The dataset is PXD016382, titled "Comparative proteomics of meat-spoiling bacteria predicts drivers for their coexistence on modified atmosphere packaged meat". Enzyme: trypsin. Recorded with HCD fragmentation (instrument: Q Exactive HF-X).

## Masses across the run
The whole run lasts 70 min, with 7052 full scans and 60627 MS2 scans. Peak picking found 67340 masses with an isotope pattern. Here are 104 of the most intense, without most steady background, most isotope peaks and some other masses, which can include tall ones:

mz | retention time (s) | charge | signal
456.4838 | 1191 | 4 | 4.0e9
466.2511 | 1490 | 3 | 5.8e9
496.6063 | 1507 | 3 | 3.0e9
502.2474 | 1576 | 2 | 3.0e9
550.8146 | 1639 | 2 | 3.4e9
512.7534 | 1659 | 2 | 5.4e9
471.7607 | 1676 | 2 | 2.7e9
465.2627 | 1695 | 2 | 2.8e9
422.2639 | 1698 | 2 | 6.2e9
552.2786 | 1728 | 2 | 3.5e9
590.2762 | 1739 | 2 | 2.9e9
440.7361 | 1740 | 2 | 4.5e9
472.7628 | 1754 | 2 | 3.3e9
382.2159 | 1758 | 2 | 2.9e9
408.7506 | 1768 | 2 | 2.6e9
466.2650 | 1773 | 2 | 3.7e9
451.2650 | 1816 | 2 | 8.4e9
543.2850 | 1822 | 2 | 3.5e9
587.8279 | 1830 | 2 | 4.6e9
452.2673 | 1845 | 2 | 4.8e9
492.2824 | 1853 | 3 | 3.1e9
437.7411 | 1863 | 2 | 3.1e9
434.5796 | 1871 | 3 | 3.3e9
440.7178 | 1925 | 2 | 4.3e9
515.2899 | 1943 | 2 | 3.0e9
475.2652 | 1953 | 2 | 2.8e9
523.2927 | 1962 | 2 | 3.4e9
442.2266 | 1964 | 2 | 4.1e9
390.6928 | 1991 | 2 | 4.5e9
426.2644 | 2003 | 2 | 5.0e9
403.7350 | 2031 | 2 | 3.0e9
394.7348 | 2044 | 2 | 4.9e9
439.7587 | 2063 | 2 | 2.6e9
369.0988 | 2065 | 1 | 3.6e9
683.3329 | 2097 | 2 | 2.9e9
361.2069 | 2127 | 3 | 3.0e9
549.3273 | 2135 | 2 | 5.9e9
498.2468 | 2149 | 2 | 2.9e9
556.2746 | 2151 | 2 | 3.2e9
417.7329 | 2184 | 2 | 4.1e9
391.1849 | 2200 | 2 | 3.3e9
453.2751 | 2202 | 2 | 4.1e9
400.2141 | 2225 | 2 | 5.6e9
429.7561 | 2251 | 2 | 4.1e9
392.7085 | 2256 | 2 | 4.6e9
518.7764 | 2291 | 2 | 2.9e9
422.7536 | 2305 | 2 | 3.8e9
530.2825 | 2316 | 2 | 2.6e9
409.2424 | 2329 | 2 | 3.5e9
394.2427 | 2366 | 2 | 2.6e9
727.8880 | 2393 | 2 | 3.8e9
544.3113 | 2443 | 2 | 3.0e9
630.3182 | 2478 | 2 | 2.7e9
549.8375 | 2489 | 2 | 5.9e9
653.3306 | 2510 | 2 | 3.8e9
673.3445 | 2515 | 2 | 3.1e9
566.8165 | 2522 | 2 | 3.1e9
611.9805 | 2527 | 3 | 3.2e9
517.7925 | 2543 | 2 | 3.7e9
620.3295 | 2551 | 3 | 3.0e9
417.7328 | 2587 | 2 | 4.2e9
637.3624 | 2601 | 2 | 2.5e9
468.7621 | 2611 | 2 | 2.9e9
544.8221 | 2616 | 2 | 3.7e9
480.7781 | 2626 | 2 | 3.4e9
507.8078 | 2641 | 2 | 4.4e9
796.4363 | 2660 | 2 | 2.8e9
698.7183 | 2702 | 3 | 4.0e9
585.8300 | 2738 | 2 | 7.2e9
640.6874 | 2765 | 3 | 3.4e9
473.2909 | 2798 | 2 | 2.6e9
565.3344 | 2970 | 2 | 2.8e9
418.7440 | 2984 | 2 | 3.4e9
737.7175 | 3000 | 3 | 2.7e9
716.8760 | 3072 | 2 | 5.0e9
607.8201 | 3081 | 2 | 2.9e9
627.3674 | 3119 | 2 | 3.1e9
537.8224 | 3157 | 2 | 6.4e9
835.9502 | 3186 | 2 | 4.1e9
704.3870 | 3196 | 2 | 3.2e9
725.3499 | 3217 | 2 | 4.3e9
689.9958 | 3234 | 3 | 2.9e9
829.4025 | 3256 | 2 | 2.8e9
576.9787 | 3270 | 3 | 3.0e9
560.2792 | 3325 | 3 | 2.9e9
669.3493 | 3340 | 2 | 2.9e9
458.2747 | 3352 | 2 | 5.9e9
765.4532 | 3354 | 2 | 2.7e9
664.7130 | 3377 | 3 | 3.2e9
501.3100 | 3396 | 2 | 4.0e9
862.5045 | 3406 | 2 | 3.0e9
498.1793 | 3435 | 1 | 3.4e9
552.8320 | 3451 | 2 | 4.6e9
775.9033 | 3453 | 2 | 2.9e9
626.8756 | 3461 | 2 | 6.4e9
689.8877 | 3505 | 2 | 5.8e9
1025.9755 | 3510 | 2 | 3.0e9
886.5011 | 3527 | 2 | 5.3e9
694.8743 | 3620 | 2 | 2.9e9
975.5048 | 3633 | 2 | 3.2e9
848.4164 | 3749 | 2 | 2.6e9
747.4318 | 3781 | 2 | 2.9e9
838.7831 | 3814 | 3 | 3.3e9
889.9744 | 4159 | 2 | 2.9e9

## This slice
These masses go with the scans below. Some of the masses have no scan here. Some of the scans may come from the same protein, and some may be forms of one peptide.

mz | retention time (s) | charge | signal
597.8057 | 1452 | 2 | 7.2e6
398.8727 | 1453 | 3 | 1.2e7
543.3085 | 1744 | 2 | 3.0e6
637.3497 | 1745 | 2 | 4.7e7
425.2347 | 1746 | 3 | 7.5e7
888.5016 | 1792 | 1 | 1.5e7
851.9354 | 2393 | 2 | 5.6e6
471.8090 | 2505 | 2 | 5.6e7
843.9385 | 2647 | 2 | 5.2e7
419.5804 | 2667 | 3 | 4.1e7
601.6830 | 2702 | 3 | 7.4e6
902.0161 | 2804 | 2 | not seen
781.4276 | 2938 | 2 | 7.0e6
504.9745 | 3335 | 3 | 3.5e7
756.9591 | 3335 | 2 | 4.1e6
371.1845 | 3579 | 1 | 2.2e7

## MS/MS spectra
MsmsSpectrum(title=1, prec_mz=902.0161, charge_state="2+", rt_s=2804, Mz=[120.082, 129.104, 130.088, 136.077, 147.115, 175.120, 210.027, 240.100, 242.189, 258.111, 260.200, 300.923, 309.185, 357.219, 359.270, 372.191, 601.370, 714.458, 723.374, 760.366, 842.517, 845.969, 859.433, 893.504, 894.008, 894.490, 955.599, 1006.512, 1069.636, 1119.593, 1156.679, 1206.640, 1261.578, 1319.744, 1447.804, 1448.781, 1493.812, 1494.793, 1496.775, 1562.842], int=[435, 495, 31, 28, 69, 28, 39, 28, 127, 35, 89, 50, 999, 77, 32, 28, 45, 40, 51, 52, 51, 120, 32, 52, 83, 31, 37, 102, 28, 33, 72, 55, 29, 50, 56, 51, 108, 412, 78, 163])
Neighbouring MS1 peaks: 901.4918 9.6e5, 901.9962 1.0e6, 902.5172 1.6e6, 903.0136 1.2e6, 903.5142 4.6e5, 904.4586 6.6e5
Matches:
- IKNGAYSNLQLNQVIK, probability 0.90
Protein: 16S rRNA (cytosine(967)-C(5))-methyltransferase (rsmB, A0AB35FYH1)
Peak identities: {"129.104": "y1-18", "130.088": "y1-17", "136.077": "immonium Y", "147.115": "y1", "242.189": "b2", "260.200": "y2", "359.270": "y3", "601.370": "y5", "714.458": "y6", "842.517": "y7", "893.504": "prec-17^2", "894.008": "prec-17^2 M+1", "955.599": "y8", "1069.636": "y9", "1156.679": "y10", "1319.744": "y11", "1447.804": "y13"}

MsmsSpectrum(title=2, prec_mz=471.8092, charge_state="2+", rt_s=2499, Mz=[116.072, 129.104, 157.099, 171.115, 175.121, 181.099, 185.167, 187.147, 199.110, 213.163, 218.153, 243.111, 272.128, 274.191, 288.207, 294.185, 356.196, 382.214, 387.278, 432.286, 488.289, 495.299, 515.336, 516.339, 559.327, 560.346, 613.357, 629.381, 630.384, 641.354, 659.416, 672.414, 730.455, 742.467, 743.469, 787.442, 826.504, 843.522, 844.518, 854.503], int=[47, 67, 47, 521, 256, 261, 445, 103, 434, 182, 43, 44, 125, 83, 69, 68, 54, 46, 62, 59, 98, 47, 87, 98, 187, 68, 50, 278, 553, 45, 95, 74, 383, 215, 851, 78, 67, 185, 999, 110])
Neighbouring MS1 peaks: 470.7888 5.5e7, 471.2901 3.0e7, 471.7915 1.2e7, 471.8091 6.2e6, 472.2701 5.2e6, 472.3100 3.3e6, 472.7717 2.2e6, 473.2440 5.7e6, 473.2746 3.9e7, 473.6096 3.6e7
Matches:
- VLAVQTLAK, probability 0.99
Protein: 16S rRNA (cytosine(967)-C(5))-methyltransferase (rsmB, A0AB35FYH1)
Peak identities: {"129.104": "y1-18", "185.167": "a2", "213.163": "b2", "218.153": "y2", "432.286": "y4", "560.346": "y5", "659.416": "y6", "730.455": "y7"}
Apparently also in the isolation window: VGDLAAEIR, charge 2, m/z 472.27; its peaks: b2 157.099, y1 175.121, b3 272.128, y2 288.207, y4 488.289, y5 559.327, y6 672.414, y7 787.442

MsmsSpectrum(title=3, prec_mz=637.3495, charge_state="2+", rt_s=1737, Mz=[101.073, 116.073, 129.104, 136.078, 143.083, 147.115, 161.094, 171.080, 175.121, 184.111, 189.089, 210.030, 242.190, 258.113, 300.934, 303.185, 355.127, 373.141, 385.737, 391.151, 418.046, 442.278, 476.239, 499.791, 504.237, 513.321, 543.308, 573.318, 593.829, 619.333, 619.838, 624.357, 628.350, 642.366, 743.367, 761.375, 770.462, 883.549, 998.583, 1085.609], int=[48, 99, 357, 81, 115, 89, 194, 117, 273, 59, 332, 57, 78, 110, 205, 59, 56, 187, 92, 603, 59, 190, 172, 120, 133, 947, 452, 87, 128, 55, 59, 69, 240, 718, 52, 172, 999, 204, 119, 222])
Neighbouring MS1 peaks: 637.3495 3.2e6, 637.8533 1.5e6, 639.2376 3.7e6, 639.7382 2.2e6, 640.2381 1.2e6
Matches:
- STSDIKEPIQR, probability 0.99
Protein: 16S rRNA (cytosine(967)-C(5))-methyltransferase (rsmB, A0AB35FYH1)
Peak identities: {"101.073": "immonium Q", "161.094": "a2", "171.080": "b2-18", "175.121": "y1", "189.089": "b2", "242.190": "internal IK", "258.113": "b3-18", "303.185": "y2", "373.141": "b4-18", "385.737": "y6^2", "391.151": "b4", "442.278": "y7^2", "476.239": "a5", "499.791": "y8^2", "504.237": "b5", "513.321": "y4", "543.308": "y9^2", "593.829": "y10^2", "624.357": "y5-18", "628.350": "prec-18^2", "642.366": "y5", "743.367": "b7-18", "761.375": "b7", "770.462": "y6", "883.549": "y7", "998.583": "y8", "1085.609": "y9"}

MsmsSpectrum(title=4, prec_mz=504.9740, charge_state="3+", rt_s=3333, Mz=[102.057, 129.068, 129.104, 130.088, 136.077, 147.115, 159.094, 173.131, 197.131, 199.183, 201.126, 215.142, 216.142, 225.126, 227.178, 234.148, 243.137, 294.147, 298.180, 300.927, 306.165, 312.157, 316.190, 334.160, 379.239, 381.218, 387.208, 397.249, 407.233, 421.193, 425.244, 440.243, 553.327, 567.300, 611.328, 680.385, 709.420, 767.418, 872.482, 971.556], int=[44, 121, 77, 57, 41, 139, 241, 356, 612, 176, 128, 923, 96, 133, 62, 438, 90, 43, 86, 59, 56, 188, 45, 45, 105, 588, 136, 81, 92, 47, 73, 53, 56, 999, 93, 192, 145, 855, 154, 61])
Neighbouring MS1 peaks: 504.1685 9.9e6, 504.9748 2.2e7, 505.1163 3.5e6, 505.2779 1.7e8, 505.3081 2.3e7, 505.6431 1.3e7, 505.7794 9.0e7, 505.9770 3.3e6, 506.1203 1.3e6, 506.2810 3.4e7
Matches:
- LLTTLVYGVIQHR, probability 0.90
Protein: 16S rRNA (cytosine(967)-C(5))-methyltransferase (rsmB, A0AB35FYH1)
Peak identities: {"136.077": "immonium Y", "199.183": "a2", "227.178": "b2", "440.243": "y3", "553.327": "y4", "709.420": "y6", "872.482": "y7", "971.556": "y8"}
Apparently also in the isolation window: EISLWFSK, charge 2, m/z 505.28; its peaks: y1 147.115, y2 234.148, b2 243.137, y3 381.218, y4 567.300, y5 680.385, y6 767.418

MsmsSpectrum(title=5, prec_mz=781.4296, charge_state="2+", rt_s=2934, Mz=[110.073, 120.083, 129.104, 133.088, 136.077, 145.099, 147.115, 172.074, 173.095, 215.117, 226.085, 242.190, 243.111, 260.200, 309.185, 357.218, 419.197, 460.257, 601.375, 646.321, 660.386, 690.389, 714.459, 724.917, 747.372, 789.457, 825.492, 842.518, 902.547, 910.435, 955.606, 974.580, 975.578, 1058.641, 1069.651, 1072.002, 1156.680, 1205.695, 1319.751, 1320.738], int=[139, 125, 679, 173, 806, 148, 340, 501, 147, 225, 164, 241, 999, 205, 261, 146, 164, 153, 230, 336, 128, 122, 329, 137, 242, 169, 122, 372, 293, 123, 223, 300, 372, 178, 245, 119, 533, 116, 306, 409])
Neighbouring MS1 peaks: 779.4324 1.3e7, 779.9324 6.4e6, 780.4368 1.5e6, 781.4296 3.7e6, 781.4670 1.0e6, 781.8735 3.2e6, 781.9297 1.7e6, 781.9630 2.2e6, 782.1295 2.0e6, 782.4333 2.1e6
Compared with scan 1, the neutral mass is about 241.17 Da lighter. The peaks in common include scan 1's y2, y5, y6, y7, y8, y9, y10 and y11.
Matches:
- NGAYSNLQLNQVIK, probability 0.99
Protein: 16S rRNA (cytosine(967)-C(5))-methyltransferase (rsmB, A0AB35FYH1)
Peak identities: {"129.104": "y1-18", "136.077": "immonium Y", "147.115": "y1", "172.074": "b2", "215.117": "a3", "226.085": "b3-17", "243.111": "b3", "260.200": "y2", "601.375": "y5", "714.459": "y6", "825.492": "y7-17", "842.518": "y7", "955.606": "y8", "1069.651": "y9", "1156.680": "y10", "1319.751": "y11"}
Apparently also in the isolation window: LKDFGVIVTNASGLK, charge 2, m/z 781.46; its peaks: b2 242.190, b3 357.218, y7 690.389, y8 789.457, y9 902.547, y12 1205.695, y13 1320.738

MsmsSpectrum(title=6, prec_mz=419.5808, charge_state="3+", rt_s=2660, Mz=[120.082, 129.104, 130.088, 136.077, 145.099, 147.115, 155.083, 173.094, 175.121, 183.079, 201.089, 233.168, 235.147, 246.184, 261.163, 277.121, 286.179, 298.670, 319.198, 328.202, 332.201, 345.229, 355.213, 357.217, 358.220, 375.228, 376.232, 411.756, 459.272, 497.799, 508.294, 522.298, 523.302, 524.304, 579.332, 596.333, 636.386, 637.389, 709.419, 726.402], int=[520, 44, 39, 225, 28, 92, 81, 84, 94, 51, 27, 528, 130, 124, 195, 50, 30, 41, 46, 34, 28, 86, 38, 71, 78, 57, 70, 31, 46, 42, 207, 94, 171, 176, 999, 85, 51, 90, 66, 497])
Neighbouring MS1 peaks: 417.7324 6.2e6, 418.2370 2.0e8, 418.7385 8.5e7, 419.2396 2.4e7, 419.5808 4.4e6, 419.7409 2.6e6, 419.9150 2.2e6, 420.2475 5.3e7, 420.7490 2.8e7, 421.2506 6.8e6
Matches:
- YVTAILHNIGR, probability 0.99
Protein: 16S rRNA (cytosine(967)-C(5))-methyltransferase (rsmB, A0AB35FYH1)
Peak identities: {"136.077": "immonium Y", "175.121": "y1", "235.147": "a2", "298.670": "y5^2", "328.202": "y3-17", "345.229": "y3", "355.213": "y6^2", "411.756": "y7^2", "459.272": "y4", "497.799": "y9^2", "596.333": "y5", "709.419": "y6"}
Apparently also in the isolation window: IFAYGIR, charge 2, m/z 420.25; its peaks: b2 261.163, b3 332.201, y4 508.294, y5 579.332, y6 726.402

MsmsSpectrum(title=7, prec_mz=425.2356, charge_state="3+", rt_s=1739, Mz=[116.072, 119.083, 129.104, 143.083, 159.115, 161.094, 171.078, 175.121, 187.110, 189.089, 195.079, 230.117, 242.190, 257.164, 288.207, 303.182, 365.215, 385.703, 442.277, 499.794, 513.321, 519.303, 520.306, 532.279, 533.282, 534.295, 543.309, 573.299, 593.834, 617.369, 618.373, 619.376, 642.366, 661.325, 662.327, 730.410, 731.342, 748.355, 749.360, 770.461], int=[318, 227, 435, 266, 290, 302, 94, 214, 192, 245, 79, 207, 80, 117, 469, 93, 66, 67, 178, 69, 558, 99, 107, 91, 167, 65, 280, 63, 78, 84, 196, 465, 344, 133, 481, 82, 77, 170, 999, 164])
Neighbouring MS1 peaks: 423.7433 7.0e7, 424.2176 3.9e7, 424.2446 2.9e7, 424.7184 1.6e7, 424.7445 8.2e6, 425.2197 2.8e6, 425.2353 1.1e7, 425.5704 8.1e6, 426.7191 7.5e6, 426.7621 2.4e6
Same neutral mass as scan 3, at another charge and at about the same time. The peaks in common include that scan's y2, y4, y5, y6, y7^2, y8^2, y9^2 and y10^2.
Matches:
- STSDIKEPIQR, probability 0.99
Protein: 16S rRNA (cytosine(967)-C(5))-methyltransferase (rsmB, A0AB35FYH1)
Peak identities: {"161.094": "a2", "171.078": "b2-18", "175.121": "y1", "189.089": "b2", "257.164": "y4^2", "303.182": "y2", "442.277": "y7^2", "499.794": "y8^2", "513.321": "y4", "543.309": "y9^2", "593.834": "y10^2", "642.366": "y5", "770.461": "y6"}

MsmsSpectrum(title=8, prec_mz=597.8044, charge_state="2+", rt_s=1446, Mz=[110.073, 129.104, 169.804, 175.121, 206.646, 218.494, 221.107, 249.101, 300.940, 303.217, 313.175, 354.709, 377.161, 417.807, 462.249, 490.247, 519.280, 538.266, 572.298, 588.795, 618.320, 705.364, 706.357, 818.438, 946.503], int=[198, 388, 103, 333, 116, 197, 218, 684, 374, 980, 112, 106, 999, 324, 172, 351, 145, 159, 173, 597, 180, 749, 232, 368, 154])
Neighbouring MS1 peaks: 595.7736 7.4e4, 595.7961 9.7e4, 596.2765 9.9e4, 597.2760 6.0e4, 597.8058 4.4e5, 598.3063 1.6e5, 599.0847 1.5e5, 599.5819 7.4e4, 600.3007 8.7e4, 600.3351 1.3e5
Matches:
- [Gln->pyro-Glu]-QHQLSEADKR, probability 0.99
Protein: 16S rRNA (cytosine(967)-C(5))-methyltransferase (rsmB, A0AB35FYH1)
Peak identities: {"110.073": "immonium H", "175.121": "y1", "221.107": "a2", "249.101": "b2", "303.217": "y2", "377.161": "b3", "462.249": "a4", "490.247": "b4", "588.795": "prec-18^2", "618.320": "y5", "705.364": "y6", "818.438": "y7", "946.503": "y8"}

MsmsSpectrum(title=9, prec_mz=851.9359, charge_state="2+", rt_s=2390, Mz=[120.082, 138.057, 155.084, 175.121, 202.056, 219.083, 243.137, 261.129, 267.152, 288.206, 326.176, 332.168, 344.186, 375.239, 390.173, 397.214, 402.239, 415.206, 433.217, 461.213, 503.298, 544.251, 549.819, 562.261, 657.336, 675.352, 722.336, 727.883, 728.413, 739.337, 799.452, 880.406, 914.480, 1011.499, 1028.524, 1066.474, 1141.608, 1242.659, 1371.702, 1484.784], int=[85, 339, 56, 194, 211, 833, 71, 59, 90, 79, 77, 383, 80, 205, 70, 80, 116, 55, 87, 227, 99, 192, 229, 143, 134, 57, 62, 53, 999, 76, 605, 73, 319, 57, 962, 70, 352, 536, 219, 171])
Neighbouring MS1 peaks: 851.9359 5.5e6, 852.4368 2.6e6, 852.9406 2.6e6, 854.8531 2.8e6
Matches:
- AM[Oxidation]LETINDAPQQSIR, probability 0.99
Protein: 16S rRNA (cytosine(967)-C(5))-methyltransferase (rsmB, A0AB35FYH1)
Peak identities: {"155.084": "b2-64", "175.121": "y1", "219.083": "b2", "243.137": "internal LE", "261.129": "internal M[Oxidation]L", "288.206": "y2", "326.176": "internal LET-18", "332.168": "b3", "344.186": "internal LET", "375.239": "y3", "390.173": "internal M[Oxidation]LE", "397.214": "b4-64", "433.217": "a4", "461.213": "b4", "503.298": "y4", "544.251": "b5-18", "562.261": "b5", "657.336": "b6-18", "675.352": "b6", "728.413": "y6", "799.452": "y7", "914.480": "y8", "1011.499": "y9-17", "1028.524": "y9", "1141.608": "y10", "1242.659": "y11", "1371.702": "y12", "1484.784": "y13"}

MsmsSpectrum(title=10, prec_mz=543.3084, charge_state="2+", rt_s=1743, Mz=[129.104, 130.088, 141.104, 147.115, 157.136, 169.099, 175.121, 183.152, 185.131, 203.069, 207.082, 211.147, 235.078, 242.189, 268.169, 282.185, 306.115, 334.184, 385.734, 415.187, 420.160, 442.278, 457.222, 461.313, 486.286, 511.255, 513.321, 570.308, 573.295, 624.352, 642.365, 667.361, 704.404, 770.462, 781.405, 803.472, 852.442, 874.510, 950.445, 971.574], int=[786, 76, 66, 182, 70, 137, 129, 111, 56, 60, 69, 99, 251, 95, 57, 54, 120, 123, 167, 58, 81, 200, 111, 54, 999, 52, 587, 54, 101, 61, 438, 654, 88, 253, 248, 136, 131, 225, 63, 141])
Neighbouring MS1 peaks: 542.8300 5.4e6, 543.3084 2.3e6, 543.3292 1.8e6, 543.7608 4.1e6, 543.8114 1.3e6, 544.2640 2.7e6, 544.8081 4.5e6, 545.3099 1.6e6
Against scan 3, this peptide measures about 188.08 Da lighter. The two peak together, so the shorter may have broken off the longer in the ion source. The peaks in common include scan 3's y1, y4, y5, y6, y6^2 and y7^2. Moved by the same mass: that scan's b4 to 203.069 (b2 here), b7 to 573.295 (b5 here).
Matches:
- SDIKEPIQR, probability 0.99
Protein: 16S rRNA (cytosine(967)-C(5))-methyltransferase (rsmB, A0AB35FYH1)
Peak identities: {"175.121": "y1", "203.069": "b2", "385.734": "y6^2", "442.278": "y7^2", "513.321": "y4", "573.295": "b5", "624.352": "y5-18", "642.365": "y5", "770.462": "y6"}

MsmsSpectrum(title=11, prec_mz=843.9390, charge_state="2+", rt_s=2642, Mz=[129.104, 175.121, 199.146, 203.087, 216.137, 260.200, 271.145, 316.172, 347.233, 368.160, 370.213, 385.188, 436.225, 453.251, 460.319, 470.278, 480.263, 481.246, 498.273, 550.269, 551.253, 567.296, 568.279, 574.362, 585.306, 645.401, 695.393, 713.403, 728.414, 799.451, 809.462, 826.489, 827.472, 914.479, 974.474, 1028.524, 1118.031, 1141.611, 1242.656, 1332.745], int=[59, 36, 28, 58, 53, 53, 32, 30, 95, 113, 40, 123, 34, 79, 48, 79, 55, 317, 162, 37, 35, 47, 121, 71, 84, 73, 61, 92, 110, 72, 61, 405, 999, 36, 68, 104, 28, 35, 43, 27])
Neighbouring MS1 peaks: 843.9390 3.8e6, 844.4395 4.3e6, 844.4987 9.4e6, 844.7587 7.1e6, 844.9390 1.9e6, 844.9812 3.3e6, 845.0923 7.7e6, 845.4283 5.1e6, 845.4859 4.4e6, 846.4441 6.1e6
Compared with scan 9, the neutral mass is about 15.99 Da lighter. Recurring here: scan 9's y1, y6, y7, y8, y9, y10 and y11. Shifted by that mass: that scan's b2 to 203.087, b3 to 316.172.
Matches:
- AMLETINDAPQQSIR, probability 0.90
Protein: 16S rRNA (cytosine(967)-C(5))-methyltransferase (rsmB, A0AB35FYH1)
Peak identities: {"175.121": "y1", "203.087": "b2", "316.172": "b3", "728.414": "y6", "799.451": "y7", "914.479": "y8", "1028.524": "y9", "1141.611": "y10", "1242.656": "y11"}

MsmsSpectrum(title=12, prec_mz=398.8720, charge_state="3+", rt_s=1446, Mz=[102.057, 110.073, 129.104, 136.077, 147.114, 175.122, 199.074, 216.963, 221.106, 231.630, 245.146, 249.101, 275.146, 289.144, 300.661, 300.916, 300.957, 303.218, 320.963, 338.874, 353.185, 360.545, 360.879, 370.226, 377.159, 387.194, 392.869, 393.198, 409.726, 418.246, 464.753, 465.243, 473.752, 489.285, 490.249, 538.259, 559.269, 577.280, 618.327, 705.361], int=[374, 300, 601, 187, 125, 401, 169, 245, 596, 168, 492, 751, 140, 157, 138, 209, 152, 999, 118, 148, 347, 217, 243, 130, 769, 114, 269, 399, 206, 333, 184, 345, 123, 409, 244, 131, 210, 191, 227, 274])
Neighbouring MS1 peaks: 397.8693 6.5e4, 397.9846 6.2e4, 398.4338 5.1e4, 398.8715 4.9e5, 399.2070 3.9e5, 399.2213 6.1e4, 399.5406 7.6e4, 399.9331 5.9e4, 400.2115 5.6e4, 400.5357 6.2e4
Same neutral mass as scan 8, at another charge and at about the same time. Recurring here: scan 8's b2, b3, b4, y1, y2, y5 and y6.
Matches:
- [Gln->pyro-Glu]-QHQLSEADKR, probability 0.99
Protein: 16S rRNA (cytosine(967)-C(5))-methyltransferase (rsmB, A0AB35FYH1)
Peak identities: {"102.057": "immonium E", "110.073": "immonium H", "175.122": "y1", "221.106": "a2", "245.146": "y4^2", "249.101": "b2", "289.144": "b5^2", "300.661": "y5-18^2", "303.218": "y2", "353.185": "y6^2", "377.159": "b3", "392.869": "prec-18^3", "393.198": "prec-17^3", "409.726": "y7^2", "418.246": "y3", "464.753": "y8-18^2", "465.243": "y8-17^2", "473.752": "y8^2", "489.285": "y4", "490.249": "b4", "559.269": "b5-18", "577.280": "b5", "618.327": "y5", "705.361": "y6"}

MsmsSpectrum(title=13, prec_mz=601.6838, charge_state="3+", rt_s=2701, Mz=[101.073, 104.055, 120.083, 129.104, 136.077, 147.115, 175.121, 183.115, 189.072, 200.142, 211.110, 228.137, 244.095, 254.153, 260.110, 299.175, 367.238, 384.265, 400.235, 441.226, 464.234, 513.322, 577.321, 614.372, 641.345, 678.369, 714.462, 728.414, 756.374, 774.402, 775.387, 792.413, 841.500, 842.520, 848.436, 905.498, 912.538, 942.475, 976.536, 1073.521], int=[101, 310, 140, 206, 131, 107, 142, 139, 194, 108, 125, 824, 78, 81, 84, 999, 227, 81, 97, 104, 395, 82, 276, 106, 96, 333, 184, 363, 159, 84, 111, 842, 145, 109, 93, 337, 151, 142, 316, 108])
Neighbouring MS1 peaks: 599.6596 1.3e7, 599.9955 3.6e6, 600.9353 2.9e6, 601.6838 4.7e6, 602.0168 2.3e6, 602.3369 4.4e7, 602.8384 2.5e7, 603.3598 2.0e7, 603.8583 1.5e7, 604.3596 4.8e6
The same neutral mass as scan 1, at another charge, but 2 min earlier. The peaks in common include scan 1's y1, y6 and y7.
Matches:
- IKNGAYSNLQLNQVIK, probability 0.90
Protein: 16S rRNA (cytosine(967)-C(5))-methyltransferase (rsmB, A0AB35FYH1)
Peak identities: {"136.077": "immonium Y", "147.115": "y1", "714.462": "y6", "842.520": "y7", "848.436": "b8"}

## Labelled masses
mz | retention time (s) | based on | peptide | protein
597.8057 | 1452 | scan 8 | [Gln->pyro-Glu]-QHQLSEADKR | rsmB
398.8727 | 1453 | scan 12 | [Gln->pyro-Glu]-QHQLSEADKR | rsmB
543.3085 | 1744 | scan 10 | SDIKEPIQR | rsmB
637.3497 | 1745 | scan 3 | STSDIKEPIQR | rsmB
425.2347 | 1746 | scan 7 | STSDIKEPIQR | rsmB
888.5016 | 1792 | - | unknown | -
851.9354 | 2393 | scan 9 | AM[Oxidation]LETINDAPQQSIR | rsmB
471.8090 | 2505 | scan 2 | VLAVQTLAK | rsmB
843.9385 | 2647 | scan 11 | AMLETINDAPQQSIR | rsmB
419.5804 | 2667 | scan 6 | YVTAILHNIGR | rsmB
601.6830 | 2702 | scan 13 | IKNGAYSNLQLNQVIK | rsmB
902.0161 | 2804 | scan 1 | IKNGAYSNLQLNQVIK | rsmB
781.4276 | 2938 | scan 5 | NGAYSNLQLNQVIK | rsmB
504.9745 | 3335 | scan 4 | LLTTLVYGVIQHR | rsmB
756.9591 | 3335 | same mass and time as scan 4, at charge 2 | LLTTLVYGVIQHR | rsmB
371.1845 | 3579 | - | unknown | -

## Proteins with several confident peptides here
- Scans 1, 2, 3, 4, 5, 6, 7, 8, 9, 10, 11, 12 and 13: 9 peptides of 16S rRNA (cytosine(967)-C(5))-methyltransferase (rsmB, A0AB35FYH1). These scans cover residues 13-60, 121-131, 136-146 and 172-186 of its 453 residues.